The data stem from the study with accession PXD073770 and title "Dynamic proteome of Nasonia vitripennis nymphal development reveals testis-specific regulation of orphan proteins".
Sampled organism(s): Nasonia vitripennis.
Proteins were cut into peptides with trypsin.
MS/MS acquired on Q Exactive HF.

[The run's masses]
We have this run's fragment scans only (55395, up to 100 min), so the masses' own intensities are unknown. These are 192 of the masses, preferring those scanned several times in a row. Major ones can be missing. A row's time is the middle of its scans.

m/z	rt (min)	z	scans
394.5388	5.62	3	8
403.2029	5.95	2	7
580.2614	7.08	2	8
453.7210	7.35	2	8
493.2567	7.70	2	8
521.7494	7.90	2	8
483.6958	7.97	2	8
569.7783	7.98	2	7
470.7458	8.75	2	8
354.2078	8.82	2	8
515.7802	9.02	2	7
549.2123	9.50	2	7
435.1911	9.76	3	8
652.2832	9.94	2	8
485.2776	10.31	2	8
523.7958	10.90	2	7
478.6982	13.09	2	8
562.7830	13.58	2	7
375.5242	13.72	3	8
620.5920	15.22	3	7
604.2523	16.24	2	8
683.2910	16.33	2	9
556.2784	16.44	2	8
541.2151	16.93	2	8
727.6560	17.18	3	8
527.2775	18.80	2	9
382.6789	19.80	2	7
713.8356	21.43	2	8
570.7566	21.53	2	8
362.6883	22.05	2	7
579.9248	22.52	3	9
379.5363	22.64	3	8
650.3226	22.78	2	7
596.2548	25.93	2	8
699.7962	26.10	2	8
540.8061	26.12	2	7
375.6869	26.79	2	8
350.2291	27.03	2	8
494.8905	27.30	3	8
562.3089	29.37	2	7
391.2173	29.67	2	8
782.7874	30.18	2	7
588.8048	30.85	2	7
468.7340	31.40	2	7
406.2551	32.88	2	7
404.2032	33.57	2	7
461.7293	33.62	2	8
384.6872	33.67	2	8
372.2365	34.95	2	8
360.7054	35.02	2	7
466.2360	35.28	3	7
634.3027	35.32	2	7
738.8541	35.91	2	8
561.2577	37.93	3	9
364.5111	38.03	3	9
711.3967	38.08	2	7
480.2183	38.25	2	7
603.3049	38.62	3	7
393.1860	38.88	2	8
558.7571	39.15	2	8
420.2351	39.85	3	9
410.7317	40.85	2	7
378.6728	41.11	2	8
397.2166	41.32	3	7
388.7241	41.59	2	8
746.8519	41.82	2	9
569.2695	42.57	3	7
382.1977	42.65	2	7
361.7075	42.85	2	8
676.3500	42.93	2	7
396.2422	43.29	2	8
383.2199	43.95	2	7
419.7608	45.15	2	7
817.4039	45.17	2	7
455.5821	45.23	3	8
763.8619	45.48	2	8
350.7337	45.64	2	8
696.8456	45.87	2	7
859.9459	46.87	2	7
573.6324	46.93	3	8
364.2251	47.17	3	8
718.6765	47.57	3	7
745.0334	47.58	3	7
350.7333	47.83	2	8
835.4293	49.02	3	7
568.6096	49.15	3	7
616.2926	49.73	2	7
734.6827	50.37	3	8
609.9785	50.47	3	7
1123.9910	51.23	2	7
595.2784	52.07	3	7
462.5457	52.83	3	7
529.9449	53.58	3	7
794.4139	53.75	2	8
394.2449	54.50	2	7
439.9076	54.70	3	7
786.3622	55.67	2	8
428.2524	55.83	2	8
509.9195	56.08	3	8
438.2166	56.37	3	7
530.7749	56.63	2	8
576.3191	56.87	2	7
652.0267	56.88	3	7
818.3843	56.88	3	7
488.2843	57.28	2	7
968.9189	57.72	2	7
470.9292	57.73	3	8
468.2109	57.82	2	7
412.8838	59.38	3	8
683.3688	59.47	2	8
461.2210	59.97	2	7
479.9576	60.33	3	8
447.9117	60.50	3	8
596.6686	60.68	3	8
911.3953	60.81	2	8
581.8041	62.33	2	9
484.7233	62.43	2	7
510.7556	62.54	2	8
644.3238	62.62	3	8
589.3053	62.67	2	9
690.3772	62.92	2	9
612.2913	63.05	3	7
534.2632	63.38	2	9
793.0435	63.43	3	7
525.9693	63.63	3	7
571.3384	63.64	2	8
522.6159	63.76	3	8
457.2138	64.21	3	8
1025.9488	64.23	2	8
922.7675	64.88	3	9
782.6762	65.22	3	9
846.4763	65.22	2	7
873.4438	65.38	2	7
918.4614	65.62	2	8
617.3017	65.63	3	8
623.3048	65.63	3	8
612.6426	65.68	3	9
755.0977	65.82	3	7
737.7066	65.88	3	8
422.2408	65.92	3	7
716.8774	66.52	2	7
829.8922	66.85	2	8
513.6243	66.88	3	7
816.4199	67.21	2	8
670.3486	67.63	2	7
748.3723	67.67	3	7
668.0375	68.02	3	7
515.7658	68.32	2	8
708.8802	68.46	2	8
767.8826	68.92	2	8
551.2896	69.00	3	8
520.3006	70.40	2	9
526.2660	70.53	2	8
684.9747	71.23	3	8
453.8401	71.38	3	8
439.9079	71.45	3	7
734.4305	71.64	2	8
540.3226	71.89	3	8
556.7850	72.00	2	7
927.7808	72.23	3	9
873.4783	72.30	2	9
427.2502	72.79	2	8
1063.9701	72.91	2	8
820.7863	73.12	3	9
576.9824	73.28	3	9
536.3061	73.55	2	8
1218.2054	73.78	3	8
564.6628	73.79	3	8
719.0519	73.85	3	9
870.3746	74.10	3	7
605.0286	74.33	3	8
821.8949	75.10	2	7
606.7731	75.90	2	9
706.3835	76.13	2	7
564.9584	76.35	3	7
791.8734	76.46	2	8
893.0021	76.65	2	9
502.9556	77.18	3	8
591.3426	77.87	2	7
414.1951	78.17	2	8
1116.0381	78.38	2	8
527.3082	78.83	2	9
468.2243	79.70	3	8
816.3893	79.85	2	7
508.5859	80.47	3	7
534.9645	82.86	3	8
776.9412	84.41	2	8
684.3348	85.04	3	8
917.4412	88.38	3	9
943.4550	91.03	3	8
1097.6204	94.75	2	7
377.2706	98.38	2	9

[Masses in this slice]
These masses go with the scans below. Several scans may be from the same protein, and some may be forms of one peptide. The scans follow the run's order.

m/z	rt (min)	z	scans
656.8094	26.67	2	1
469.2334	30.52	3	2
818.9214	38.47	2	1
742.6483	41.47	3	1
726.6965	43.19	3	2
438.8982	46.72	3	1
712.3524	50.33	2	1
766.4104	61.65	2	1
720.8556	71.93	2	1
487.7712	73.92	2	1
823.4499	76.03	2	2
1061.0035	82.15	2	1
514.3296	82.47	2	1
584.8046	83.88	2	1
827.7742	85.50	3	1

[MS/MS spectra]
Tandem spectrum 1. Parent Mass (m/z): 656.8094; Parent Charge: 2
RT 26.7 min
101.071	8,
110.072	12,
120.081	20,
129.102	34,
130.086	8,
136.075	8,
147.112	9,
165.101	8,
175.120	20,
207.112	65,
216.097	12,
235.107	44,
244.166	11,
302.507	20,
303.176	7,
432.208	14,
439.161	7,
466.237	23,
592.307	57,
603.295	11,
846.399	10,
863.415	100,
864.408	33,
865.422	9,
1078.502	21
Annotated peaks:
y1 175.12
y2 303.18
y3 466.24
y4 603.30
y6 863.42
y6 2+ 432.21
y8 1078.50
b2 235.11
y6-NH3 846.40
a2 207.11
internal-SQ 216.10
Imm-Q 101.07
Imm-H 110.07
Imm-F 120.08
Imm-Y 136.08
Match: SFSQPYHYQR, firm, 99%

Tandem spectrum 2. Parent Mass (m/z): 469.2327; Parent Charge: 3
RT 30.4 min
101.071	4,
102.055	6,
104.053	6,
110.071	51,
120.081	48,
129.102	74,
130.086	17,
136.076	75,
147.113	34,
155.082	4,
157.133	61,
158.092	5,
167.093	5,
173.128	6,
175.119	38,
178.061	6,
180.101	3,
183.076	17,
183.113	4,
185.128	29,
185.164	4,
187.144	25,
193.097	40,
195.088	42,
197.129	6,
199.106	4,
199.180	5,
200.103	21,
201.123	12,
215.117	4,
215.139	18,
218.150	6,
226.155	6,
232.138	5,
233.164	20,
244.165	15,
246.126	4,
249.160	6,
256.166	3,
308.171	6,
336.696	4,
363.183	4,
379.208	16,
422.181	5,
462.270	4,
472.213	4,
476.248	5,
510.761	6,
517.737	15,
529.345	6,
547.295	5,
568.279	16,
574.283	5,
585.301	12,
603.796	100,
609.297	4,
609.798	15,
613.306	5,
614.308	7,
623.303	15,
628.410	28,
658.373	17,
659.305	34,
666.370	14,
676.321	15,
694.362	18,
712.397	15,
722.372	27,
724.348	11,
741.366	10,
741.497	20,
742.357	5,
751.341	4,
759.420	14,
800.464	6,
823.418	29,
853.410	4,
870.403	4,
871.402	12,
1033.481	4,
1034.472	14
Annotated peaks:
y1 175.12
y2 232.14
y3 379.21
y6 751.34
y8 2+ 510.76
y9 2+ 568.28
y10 2+ 603.80
b2 200.10
y1-NH3 158.09
y2-NH3 215.12
y11-NH3 2+ 659.31
b2-NH3 183.08
Imm-Q 101.07
Imm-E 102.06
Imm-F 120.08
Match: AQADRLNEEFGR, firm, 99%
Further peaks fit a co-eluting peptide: ALALYEQHEATR (3+, m/z 467.91): b2 185.13, b3 256.17, y4 476.25, y5 613.31, y6 741.37, y7 870.40

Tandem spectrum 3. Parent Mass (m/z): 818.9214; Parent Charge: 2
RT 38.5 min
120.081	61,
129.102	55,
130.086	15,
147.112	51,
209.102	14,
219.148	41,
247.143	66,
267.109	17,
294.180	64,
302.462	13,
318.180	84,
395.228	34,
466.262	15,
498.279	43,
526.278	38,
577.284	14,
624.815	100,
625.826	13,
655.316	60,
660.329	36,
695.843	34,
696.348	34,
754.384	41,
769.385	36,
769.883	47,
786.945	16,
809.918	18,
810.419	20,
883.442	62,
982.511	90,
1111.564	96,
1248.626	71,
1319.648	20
Annotated peaks:
y1 147.11
y2 294.18
y3 395.23
y4 466.26
y8 883.44
y9 982.51
y10 1111.56
y11 1248.63
y11 2+ 624.82
y12 1319.65
y12 2+ 660.33
y13 2+ 695.84
y14 2+ 769.39
b2 247.14
b3 318.18
b5 526.28
b6 655.32
b7 754.38
y1-H2O 129.10
y1-NH3 130.09
b11-H2O 2+ 577.28
a2 219.15
a5 498.28
p-H2O 2+ 809.92
p-NH3 2+ 810.42
internal-AH 209.10
internal-HE 267.11
Imm-F 120.08
y13 2+ M+1 696.35
y14 2+ M+1 769.88
Match: VFAAHEVNTTTATFK, firm, 99%

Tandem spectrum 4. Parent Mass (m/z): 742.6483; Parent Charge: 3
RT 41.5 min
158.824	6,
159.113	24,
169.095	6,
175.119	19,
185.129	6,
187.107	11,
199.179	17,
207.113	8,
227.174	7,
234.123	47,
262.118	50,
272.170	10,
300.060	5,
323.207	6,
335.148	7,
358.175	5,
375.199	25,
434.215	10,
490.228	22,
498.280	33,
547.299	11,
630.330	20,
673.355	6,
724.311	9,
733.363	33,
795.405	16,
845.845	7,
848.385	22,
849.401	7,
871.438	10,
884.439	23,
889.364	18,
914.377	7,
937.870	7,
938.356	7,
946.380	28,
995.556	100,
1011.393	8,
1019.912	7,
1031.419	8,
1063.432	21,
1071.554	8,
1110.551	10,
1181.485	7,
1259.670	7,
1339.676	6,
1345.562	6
Annotated peaks:
y1 175.12
y2 335.15
y3 434.22
y4 547.30
y6 733.36
y7 848.39
y10 1181.49
y12 2+ 724.31
y14 2+ 845.85
y15 2+ 889.36
y16 2+ 946.38
y17 2+ 1019.91
y18 2+ 1063.43
b2 187.11
y6-H2O 2+ 358.18
y16-CH4SO 2+ 914.38
y16-NH3 2+ 937.87
y17-NH3 2+ 1011.39
b2-H2O 169.10
a2 159.11
Match: VSFNSNEEHDAM(+15.99)DGELVC(+57.02)R via the M+1 peak, firm, 99%

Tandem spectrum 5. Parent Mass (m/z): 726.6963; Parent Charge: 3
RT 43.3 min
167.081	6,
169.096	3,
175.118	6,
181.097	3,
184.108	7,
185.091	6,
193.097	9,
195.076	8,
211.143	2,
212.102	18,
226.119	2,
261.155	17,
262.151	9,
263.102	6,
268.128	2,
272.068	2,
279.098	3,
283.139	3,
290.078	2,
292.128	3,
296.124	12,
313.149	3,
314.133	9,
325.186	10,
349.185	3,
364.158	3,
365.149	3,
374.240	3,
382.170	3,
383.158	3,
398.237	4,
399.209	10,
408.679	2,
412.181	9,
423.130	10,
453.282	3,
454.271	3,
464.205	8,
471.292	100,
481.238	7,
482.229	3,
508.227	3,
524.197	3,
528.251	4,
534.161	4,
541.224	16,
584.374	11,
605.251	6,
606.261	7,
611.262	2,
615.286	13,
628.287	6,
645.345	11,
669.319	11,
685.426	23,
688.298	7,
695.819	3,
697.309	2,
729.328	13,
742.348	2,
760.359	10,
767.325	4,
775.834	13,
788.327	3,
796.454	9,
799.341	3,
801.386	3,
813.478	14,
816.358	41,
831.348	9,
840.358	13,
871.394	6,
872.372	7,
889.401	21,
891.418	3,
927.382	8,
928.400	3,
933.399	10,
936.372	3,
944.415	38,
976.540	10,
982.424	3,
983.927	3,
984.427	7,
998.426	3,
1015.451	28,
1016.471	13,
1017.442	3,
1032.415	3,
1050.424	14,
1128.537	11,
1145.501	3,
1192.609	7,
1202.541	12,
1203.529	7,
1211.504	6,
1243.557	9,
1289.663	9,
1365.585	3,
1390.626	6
Annotated peaks:
y2 261.16
y3 374.24
y4 471.29
y5 584.37
y6 685.43
y7 813.48
y8 976.54
y10 1192.61
y11 1289.66
y11 2+ 645.35
b3 349.19
b7 760.36
b8 889.40
b11 1202.54
b12 1365.59
b18 2+ 1016.47
y4-H2O 453.28
y4-NH3 454.27
y7-NH3 796.45
y7-H2O 2+ 398.24
b7-H2O 742.35
b8-H2O 871.39
b8-NH3 872.37
b10-H2O 2+ 528.25
a2 193.10
internal-PAN 283.14
internal-EPS-H2O 296.12
internal-EPS 314.13
internal-PLN 325.19
internal-PANE 412.18
internal-PANEE 541.22
internal-PSEYQ 605.25
Match: GYKPANEEPSEYQTIPLNK, firm, 99%
Further peaks fit a co-eluting peptide: NPTSVEC(+57.02)FDLAQSNSEHSR (3+, m/z 726.66): y1 175.12, b2 212.10, y2 262.15, b3 313.15, y3 399.21, y5 615.29, b6 628.29, y6 729.33, y7 816.36, y8 944.42, y9 1015.45, y10 1128.54, y11 1243.56, y12 1390.63

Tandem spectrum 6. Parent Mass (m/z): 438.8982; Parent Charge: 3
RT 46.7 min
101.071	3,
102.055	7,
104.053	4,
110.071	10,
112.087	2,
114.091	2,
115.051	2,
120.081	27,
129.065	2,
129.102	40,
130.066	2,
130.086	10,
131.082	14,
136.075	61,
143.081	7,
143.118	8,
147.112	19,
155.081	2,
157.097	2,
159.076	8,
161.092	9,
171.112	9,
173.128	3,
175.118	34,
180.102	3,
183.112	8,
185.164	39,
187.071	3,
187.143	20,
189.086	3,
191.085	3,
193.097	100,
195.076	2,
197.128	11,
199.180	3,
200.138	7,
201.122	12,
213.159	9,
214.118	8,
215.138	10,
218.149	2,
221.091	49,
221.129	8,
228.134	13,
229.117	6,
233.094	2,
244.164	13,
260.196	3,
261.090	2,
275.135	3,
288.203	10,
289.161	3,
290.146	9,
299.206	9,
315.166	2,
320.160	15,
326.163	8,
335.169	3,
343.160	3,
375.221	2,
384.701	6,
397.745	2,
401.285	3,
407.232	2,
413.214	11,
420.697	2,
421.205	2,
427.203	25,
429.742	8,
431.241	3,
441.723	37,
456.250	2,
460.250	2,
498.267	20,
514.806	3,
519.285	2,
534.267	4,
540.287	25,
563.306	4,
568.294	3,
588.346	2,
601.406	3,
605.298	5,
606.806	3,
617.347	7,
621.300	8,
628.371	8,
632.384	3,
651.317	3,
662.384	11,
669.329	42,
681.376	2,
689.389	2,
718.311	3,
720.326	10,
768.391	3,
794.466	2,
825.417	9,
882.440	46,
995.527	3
Annotated peaks:
y1 175.12
y2 290.15
y3 427.20
y4 540.29
y5 669.33
y5 2+ 335.17
y6 768.39
y6 2+ 384.70
y7 825.42
y7 2+ 413.21
y8 882.44
y8 2+ 441.72
y9 995.53
y9 2+ 498.27
b2 221.09
b3 320.16
y5-H2O 651.32
y5-H2O 2+ 326.16
a2 193.10
internal-GG 115.05
internal-GV-CO 129.10
internal-LG-CO 143.12
internal-GV 157.10
internal-LG 171.11
internal-VL-CO 185.16
internal-VE-CO 201.12
internal-VL 213.16
internal-GGV 214.12
internal-LGG 228.13
internal-VE 229.12
internal-GGVE 343.16
Imm-E 102.06
Imm-H 110.07
Imm-R-NH3 112.09
Imm-Y 136.08
Match: GYVLGGVELHDR, firm, 99%

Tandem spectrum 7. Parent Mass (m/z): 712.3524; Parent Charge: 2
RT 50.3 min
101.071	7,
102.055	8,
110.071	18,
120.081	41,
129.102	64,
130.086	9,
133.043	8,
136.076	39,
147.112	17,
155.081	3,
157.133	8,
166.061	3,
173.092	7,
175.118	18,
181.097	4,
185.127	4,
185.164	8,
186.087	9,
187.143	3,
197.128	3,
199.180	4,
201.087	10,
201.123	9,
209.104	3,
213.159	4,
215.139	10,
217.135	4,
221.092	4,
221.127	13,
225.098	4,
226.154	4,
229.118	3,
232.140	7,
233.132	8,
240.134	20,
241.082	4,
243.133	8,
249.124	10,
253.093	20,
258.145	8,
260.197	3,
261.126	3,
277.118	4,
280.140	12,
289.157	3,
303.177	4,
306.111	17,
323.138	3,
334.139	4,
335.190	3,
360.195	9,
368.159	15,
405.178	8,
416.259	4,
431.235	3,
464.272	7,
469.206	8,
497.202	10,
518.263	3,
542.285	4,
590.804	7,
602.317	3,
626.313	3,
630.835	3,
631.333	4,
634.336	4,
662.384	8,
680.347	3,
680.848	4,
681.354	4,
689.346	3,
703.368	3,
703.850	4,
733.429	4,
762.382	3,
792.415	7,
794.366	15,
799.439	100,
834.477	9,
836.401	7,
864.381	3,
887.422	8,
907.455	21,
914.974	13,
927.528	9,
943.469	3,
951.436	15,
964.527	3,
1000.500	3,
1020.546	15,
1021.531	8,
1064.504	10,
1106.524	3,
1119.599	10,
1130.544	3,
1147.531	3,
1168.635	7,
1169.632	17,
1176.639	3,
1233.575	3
Annotated peaks:
y1 175.12
y2 232.14
y7 836.40
y9 1064.50
b2 213.16
b3 360.20
y8-CH4SO 887.42
y9-CH4SO 1000.50
a2 185.16
p-CH4SO 2+ 680.35
Imm-E 102.06
p-CH4SO 2+ M+1 680.85
p-CH4SO 2+ M+2 681.35
Match: VLM(+15.99)IDM(+15.99)NETLGR, good, 90%

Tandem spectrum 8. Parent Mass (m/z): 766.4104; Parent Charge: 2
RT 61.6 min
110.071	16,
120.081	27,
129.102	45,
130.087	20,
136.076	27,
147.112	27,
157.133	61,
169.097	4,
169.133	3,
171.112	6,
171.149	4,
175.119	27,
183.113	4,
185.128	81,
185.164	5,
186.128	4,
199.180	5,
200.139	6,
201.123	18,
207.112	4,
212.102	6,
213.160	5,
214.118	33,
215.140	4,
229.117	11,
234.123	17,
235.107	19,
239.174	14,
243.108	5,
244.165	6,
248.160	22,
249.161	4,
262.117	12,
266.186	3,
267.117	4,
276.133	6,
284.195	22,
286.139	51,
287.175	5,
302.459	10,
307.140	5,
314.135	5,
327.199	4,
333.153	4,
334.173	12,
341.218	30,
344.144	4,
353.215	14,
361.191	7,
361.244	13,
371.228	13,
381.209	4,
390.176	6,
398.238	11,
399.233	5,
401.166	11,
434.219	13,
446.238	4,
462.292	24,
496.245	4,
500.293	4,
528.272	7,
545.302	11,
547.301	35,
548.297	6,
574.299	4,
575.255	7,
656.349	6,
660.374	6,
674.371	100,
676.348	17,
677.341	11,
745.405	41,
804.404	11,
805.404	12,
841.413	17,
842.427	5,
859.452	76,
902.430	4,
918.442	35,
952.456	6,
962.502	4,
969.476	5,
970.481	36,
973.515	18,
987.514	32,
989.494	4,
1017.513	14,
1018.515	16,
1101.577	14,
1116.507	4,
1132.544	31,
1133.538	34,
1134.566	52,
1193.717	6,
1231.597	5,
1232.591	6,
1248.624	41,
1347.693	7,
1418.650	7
Annotated peaks:
y1 147.11
y2 248.16
y3 361.24
y4 462.29
y6 674.37
y7 745.41
y8 859.45
y9 987.51
y10 1134.57
y11 1248.62
y12 1347.69
b2 185.13
b3 284.20
b4 398.24
b5 545.30
y1-H2O 129.10
y1-NH3 130.09
y8-NH3 842.43
y9-NH3 970.48
y11-NH3 1231.60
b3-H2O 266.19
b4-NH3 381.21
b5-NH3 528.27
b6-NH3 656.35
b8-NH3 841.41
a2 157.13
internal-AP 169.10
internal-LV-CO 185.16
internal-LV 213.16
internal-VN 214.12
internal-TL 215.14
internal-NF-CO 234.12
internal-QN 243.11
internal-NF 262.12
internal-FQ 276.13
internal-PDT 314.14
internal-LVN 327.20
internal-NFQ 390.18
Imm-F 120.08
y11-NH3 M+1 1232.59
Match: ALVNFQNAPDTLTK, firm, 99%
Further peaks fit a co-eluting peptide: IGDIDVNQELC(+57.02)VR (2+, m/z 765.88): b2 171.11, y1 175.12, b3 286.14, y3 434.22, y4 547.30, y5 676.35, y6 804.40, y7 918.44, y8 1017.51, y9 1132.54

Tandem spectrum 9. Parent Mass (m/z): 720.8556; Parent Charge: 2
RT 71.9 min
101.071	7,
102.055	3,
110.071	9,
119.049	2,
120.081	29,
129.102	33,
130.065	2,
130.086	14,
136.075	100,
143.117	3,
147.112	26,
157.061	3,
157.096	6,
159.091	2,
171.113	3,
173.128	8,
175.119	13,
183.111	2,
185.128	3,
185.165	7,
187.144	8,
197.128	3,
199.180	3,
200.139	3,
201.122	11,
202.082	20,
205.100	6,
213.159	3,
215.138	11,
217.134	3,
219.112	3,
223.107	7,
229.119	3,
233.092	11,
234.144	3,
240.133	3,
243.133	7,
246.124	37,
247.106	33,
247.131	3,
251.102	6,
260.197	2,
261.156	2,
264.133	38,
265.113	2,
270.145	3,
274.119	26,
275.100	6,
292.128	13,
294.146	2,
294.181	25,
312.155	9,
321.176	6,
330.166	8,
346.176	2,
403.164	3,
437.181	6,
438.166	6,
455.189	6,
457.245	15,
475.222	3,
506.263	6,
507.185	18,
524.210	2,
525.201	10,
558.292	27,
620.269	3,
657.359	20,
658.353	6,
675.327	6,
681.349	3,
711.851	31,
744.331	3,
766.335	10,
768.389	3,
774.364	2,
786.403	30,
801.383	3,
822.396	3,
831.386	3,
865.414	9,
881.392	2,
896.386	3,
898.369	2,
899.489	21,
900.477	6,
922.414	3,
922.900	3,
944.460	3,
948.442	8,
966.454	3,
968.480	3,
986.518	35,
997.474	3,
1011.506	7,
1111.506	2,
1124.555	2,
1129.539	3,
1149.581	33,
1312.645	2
Annotated peaks:
y1 147.11
y2 294.18
y3 457.25
y4 558.29
y5 657.36
y6 786.40
y7 899.49
y8 986.52
y9 1149.58
y10 1312.65
b2 292.13
b3 455.19
y1-H2O 129.10
y1-NH3 130.09
y6-H2O 768.39
b2-H2O 274.12
b2-NH3 275.10
b3-H2O 437.18
b3-NH3 438.17
b4-H2O 524.21
b4-NH3 525.20
b6-H2O 766.34
b7-H2O 865.41
b8-H2O 966.45
a1 101.07
a2 264.13
p-H2O 2+ 711.85
internal-SL-CO 173.13
internal-SL-H2O 183.11
internal-SL 201.12
internal-LE-CO 215.14
internal-YS-CO 223.11
internal-EV 229.12
internal-YS-H2O 233.09
internal-LE 243.13
internal-YS 251.10
internal-SLE-H2O 312.16
internal-SLE 330.17
Imm-E 102.06
Imm-F 120.08
Imm-Y 136.08
Match: QYYSLEVTYFK, firm, 99%

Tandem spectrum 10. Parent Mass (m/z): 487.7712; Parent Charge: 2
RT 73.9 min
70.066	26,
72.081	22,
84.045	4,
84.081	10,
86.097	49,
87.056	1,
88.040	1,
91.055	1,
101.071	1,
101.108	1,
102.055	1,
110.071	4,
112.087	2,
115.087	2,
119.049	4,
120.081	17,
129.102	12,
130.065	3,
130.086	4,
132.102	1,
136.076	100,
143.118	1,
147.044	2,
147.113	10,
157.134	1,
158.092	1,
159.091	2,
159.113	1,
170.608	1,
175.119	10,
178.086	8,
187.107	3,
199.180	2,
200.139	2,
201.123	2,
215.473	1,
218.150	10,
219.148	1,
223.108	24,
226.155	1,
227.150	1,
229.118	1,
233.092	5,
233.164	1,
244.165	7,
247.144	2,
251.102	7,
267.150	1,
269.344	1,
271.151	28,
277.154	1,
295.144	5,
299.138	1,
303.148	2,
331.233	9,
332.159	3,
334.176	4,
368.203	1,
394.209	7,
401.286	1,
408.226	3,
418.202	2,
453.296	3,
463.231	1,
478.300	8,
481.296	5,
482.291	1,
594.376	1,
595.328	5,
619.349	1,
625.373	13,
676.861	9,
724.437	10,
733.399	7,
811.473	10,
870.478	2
Annotated peaks:
y1 147.11
y2 218.15
y3 331.23
y4 478.30
y5 625.37
y6 724.44
y7 811.47
b2 251.10
y1-H2O 129.10
y1-NH3 130.09
y2-H2O 200.14
y2-NH3 201.12
b2-H2O 233.09
b3-H2O 332.16
a2 223.11
internal-SV-CO 159.11
internal-SV 187.11
internal-VF-CO 219.15
internal-VF 247.14
internal-FF-CO 267.15
internal-FF 295.14
internal-SVF 334.18
internal-VFF 394.21
internal-FFL 408.23
Imm-V 72.08
Imm-K-NH3 84.08
Imm-L/I 86.10
Imm-K 101.11
Imm-F 120.08
Imm-Y 136.08
Match: YSVFFLAK, firm, 99%

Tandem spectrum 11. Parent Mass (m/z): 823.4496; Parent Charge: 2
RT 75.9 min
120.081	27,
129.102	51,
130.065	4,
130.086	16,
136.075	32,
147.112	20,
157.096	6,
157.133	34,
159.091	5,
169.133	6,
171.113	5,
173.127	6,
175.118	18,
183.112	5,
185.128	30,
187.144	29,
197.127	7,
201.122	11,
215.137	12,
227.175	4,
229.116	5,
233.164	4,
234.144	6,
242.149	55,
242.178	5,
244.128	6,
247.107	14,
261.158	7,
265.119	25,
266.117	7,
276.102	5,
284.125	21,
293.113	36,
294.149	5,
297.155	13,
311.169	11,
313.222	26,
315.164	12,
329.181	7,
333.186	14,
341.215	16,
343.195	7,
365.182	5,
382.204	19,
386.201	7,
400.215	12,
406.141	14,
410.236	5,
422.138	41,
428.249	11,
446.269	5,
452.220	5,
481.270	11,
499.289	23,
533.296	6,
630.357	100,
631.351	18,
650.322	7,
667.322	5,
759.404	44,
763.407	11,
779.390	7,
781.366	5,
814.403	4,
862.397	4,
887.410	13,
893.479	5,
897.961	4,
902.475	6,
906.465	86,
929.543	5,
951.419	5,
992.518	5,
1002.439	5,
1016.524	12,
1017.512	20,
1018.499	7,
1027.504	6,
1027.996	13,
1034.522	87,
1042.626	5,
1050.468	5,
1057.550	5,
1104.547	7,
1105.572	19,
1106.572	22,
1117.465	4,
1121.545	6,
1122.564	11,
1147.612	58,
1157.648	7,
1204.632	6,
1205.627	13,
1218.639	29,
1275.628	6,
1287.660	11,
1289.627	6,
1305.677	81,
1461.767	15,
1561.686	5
Annotated peaks:
y1 175.12
y3 333.19
y4 446.27
y5 533.30
y6 630.36
y7 759.40
y8 906.47
y9 1034.52
y10 1147.61
y11 1218.64
y12 1305.68
y14 1461.77
b2 185.13
b3 242.15
b4 341.22
b5 428.25
b6 499.29
b10 1016.52
y9-NH3 1017.51
y12-H2O 1287.66
b5-H2O 410.24
b6-H2O 481.27
a2 157.13
a4 313.22
internal-GV-CO 129.10
internal-GV 157.10
internal-IG 171.11
internal-SI-CO 173.13
internal-SI-H2O 183.11
internal-SI 201.12
internal-GVS 244.13
internal-GVSA 315.16
internal-SALQ 400.22
Imm-F 120.08
Match: AIGVSALQFEPSIGTR, firm, 99%

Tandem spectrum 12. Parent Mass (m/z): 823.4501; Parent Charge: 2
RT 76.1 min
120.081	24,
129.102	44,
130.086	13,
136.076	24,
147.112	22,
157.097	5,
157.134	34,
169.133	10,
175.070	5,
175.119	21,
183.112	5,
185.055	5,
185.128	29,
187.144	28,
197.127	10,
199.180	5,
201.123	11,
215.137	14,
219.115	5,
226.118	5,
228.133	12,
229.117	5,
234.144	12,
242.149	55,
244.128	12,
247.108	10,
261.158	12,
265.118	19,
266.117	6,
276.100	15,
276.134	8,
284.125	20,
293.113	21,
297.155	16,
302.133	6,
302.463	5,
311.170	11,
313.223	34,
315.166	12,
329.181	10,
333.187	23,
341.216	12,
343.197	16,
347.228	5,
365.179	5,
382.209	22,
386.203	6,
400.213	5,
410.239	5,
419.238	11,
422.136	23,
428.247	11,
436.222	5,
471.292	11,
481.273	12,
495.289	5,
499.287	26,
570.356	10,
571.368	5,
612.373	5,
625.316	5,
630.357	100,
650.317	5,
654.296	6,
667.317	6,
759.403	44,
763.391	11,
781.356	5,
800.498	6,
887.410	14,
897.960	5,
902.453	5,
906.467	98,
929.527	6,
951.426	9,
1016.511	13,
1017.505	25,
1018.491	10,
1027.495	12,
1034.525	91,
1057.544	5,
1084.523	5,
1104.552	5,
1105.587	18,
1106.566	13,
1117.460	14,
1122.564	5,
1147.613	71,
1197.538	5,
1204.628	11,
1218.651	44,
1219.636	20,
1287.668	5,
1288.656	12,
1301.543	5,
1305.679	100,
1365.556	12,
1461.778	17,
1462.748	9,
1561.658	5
The same precursor as scan 11 and at about the same time. The peaks in common include that scan's y6, y7, y8, y9, y10, y11, y12 and y14.
Annotated peaks:
y1 175.12
y3 333.19
y6 630.36
y7 759.40
y8 906.47
y9 1034.53
y10 1147.61
y11 1218.65
y12 1305.68
y14 1461.78
b2 185.13
b3 242.15
b4 341.22
b5 428.25
b6 499.29
b7 612.37
y9-H2O 1016.51
y9-NH3 1017.51
y12-H2O 1287.67
y12-NH3 1288.66
b5-H2O 410.24
b6-H2O 481.27
a2 157.13
a4 313.22
a6 471.29
internal-GV-CO 129.10
internal-GV 157.10
internal-SI-H2O 183.11
internal-SI 201.12
internal-GVS-H2O 226.12
internal-GVS 244.13
internal-QF 276.13
internal-GVSA 315.17
Imm-F 120.08
Match: AIGVSALQFEPSIGTR, firm, 99%

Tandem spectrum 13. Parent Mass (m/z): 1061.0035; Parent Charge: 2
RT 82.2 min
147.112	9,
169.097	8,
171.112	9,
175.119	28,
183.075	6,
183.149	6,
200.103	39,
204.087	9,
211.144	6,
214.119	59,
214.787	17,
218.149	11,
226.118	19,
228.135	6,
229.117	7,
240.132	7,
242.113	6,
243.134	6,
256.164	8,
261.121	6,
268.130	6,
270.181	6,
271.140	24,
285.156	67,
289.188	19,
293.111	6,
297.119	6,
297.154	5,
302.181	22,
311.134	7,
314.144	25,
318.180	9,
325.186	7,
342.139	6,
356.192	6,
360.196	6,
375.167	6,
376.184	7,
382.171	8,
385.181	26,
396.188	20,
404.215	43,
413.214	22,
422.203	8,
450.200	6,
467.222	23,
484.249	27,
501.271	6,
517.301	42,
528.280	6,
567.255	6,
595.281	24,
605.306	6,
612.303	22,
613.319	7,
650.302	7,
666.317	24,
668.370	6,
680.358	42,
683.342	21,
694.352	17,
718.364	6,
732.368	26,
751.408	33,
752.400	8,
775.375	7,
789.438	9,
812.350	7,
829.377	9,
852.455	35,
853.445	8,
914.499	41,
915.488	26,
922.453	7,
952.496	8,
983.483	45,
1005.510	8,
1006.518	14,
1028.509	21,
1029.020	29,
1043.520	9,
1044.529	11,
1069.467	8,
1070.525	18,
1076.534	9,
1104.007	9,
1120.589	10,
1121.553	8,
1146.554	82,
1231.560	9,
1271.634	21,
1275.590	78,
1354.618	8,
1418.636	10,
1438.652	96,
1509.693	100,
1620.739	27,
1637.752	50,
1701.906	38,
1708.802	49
Annotated peaks:
y1 147.11
y2 218.15
y3 289.19
y4 404.22
y5 517.30
y6 680.36
y7 751.41
y8 852.46
y9 983.48
y10 1146.55
y11 1275.59
y12 1438.65
y13 1509.69
y14 1637.75
y15 1708.80
b2 214.12
b3 285.16
b4 413.21
b5 484.25
b6 612.30
b7 683.34
y14-NH3 1620.74
b3-NH3 268.13
b4-NH3 396.19
b5-NH3 467.22
b6-NH3 595.28
b7-NH3 666.32
b8-NH3 829.38
internal-AQ 200.10
internal-ID 229.12
internal-AQA 271.14
internal-YE 293.11
internal-NAQ 314.14
internal-NAQA 385.18
Match: VNAQAQAYEYMTAYIDAAK, firm, 99%

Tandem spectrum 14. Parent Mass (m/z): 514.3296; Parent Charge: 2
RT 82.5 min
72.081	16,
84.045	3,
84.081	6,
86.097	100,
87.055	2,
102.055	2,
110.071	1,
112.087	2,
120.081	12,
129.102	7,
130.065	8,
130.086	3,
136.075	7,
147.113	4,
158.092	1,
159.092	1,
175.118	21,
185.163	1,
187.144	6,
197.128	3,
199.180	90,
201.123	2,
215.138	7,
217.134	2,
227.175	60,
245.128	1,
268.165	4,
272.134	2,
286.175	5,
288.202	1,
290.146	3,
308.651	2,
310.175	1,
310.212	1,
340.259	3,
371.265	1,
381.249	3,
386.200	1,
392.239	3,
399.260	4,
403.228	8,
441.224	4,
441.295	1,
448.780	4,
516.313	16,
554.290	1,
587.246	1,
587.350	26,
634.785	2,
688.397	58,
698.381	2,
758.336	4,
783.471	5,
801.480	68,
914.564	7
Annotated peaks:
y1 175.12
y2 290.15
y3 403.23
y4 516.31
y5 587.35
y6 688.40
y7 801.48
y8 914.56
b2 227.18
b3 340.26
y1-NH3 158.09
y2-H2O 272.13
y3-NH3 386.20
y7-H2O 783.47
y7-H2O 2+ 392.24
y8-H2O 2+ 448.78
a2 199.18
internal-LT-CO 187.14
internal-LT-H2O 197.13
internal-LT 215.14
internal-LTA-H2O 268.17
internal-LTA 286.18
internal-LLTA 399.26
Imm-L/I 86.10
Imm-R-NH3 112.09
Match: LLLTALLDR, firm, 99%

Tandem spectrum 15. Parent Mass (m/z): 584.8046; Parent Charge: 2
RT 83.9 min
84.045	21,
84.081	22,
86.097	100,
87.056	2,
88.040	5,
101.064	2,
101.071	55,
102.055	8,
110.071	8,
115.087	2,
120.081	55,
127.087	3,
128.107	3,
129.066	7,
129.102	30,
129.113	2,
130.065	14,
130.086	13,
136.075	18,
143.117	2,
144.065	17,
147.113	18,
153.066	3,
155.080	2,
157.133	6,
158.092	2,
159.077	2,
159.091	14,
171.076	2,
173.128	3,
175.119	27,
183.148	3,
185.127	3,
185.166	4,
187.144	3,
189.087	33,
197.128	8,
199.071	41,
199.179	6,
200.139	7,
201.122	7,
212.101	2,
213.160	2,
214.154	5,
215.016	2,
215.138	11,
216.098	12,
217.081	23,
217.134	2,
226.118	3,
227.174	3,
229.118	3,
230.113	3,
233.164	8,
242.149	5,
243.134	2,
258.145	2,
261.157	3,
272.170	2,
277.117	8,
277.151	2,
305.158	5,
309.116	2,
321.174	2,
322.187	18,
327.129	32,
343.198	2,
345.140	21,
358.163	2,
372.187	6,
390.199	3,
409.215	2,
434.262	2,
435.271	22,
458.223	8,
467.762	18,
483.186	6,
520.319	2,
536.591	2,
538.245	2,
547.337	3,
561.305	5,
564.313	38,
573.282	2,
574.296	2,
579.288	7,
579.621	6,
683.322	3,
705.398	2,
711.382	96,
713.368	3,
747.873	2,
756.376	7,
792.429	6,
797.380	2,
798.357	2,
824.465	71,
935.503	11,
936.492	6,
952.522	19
Annotated peaks:
y1 175.12
y2 322.19
y3 435.27
y4 564.31
y5 711.38
y6 824.47
y7 952.52
b2 217.08
b3 345.14
b4 458.22
y1-NH3 158.09
y2-NH3 305.16
y7-NH3 935.50
y7-H2O 2+ 467.76
b2-H2O 199.07
b3-H2O 327.13
a1 88.04
a2 189.09
internal-TQ-H2O 212.10
internal-QL-CO 214.15
internal-EI-CO 215.14
internal-TQ 230.11
internal-LF-CO 233.16
internal-QL 242.15
internal-EI 243.13
internal-LF 261.16
internal-FE 277.12
internal-TQL 343.20
internal-LFE 390.20
Imm-E-H2O 84.05
Imm-L/I 86.10
Imm-Q 101.07
Imm-E 102.06
Imm-F 120.08
Imm-R 129.11
Match: DTQLFEIFR, firm, 99%

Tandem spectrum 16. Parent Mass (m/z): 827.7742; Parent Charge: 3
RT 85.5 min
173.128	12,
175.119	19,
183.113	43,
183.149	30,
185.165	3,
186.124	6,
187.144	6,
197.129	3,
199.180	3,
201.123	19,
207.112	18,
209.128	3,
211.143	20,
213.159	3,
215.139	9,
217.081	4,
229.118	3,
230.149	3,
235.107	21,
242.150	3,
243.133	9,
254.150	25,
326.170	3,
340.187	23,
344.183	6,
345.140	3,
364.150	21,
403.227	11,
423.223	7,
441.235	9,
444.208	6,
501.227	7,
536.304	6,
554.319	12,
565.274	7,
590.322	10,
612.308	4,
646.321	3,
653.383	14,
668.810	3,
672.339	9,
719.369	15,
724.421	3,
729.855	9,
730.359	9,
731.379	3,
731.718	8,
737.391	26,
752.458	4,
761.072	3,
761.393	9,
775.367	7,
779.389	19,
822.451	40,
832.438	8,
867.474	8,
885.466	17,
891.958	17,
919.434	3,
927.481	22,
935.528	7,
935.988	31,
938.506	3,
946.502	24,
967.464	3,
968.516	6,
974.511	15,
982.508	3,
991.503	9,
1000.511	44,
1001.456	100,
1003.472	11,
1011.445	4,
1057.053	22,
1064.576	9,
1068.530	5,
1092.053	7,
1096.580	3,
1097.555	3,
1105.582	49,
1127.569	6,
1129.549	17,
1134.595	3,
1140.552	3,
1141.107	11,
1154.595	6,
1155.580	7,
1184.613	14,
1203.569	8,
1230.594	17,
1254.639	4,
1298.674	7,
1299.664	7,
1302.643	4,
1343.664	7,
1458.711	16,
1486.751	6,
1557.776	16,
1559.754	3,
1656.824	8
Annotated peaks:
y1 175.12
y3 403.23
y5 646.32
y6 775.37
y8 1001.46
y8 2+ 501.23
y9 1129.55
y9 2+ 565.27
y10 1230.59
y11 1343.66
y11 2+ 672.34
y12 1458.71
y12 2+ 729.86
y13 1557.78
y13 2+ 779.39
y14 1656.82
y15 2+ 885.47
y16 2+ 935.99
y17 2+ 1000.51
y18 2+ 1057.05
y19 2+ 1105.58
y19 3+ 737.39
y20 2+ 1141.11
y20 3+ 761.07
y21 2+ 1184.61
b2 201.12
b20 2+ 1096.58
y16-NH3 2+ 927.48
y17-H2O 2+ 991.50
b2-H2O 183.11
b3-H2O 254.15
a2 173.13
internal-PL-CO 183.15
internal-LV-CO 185.17
internal-TL-CO 187.14
internal-TL-H2O 197.13
internal-PL 211.14
internal-LV 213.16
internal-TL 215.14
internal-DL 229.12
internal-TK 230.15
internal-LE 243.13
internal-LET-H2O 326.17
internal-PLE 340.19
internal-LET 344.18
internal-PLET 441.24
internal-PLETL 554.32
internal-PLETLV 653.38
y12 2+ M+1 730.36
Match: LSAPLETLVVDLTKPEEQDLDR, firm, 99%

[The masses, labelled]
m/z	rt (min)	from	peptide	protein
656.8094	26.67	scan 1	SFSQPYHYQR	15-hydroxyprostaglandin dehydrogenase [NAD(+)]-like (A0A7M7G6X8)
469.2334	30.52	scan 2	AQADRLNEEFGR	15-hydroxyprostaglandin dehydrogenase [NAD(+)]-like (A0A7M7G6X8)
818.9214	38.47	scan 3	VFAAHEVNTTTATFK	Dynein intermediate chain 3, ciliary (A0A7M7PUV0)
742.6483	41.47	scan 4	VSFNSNEEHDAM(+15.99)DGELVC(+57.02)R via the M+1 peak	Importin N-terminal domain-containing protein (A0A7M7M790)
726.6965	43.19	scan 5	GYKPANEEPSEYQTIPLNK	COP9 signalosome complex subunit 5 (A0A7M7PZ86)
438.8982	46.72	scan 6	GYVLGGVELHDR	COP9 signalosome complex subunit 5 (A0A7M7PZ86)
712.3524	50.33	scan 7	VLM(+15.99)IDM(+15.99)NETLGR	15-hydroxyprostaglandin dehydrogenase [NAD(+)]-like (A0A7M7G6X8)
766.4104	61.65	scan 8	ALVNFQNAPDTLTK	Importin N-terminal domain-containing protein (A0A7M7M790)
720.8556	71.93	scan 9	QYYSLEVTYFK	COP9 signalosome complex subunit 5 (A0A7M7PZ86)
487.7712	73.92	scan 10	YSVFFLAK	Dynein intermediate chain 3, ciliary (A0A7M7PUV0)
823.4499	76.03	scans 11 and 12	AIGVSALQFEPSIGTR	Dynein intermediate chain 3, ciliary (A0A7M7PUV0)
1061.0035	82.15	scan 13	VNAQAQAYEYMTAYIDAAK	COP9 signalosome complex subunit 5 (A0A7M7PZ86)
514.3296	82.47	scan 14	LLLTALLDR	Dynein intermediate chain 3, ciliary (A0A7M7PUV0)
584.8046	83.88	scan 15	DTQLFEIFR	Importin N-terminal domain-containing protein (A0A7M7M790)
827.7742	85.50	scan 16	LSAPLETLVVDLTKPEEQDLDR	Dynein intermediate chain 3, ciliary (A0A7M7PUV0)

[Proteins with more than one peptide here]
- Scans 1, 2 and 7: 3 peptides of 15-hydroxyprostaglandin dehydrogenase [NAD(+)]-like (A0A7M7G6X8). These scans cover residues 100-123 and 232-241 of its 329 residues.
- Scans 3, 10, 11, 12, 14 and 16: 5 peptides of Dynein intermediate chain 3, ciliary (A0A7M7PUV0). These scans cover residues 55-69, 294-331, 419-426 and 493-501 of its 580 residues.
- Scans 4, 8 and 15: 3 peptides of Importin N-terminal domain-containing protein (100122978, A0A7M7M790). These scans cover residues 32-45, 185-193 and 514-532 of its 1108 residues.
- Scans 5, 6, 9 and 13: 4 peptides of COP9 signalosome complex subunit 5 (A0A7M7PZ86). These scans cover residues 150-168, 235-253, 263-273 and 326-337 of its 390 residues.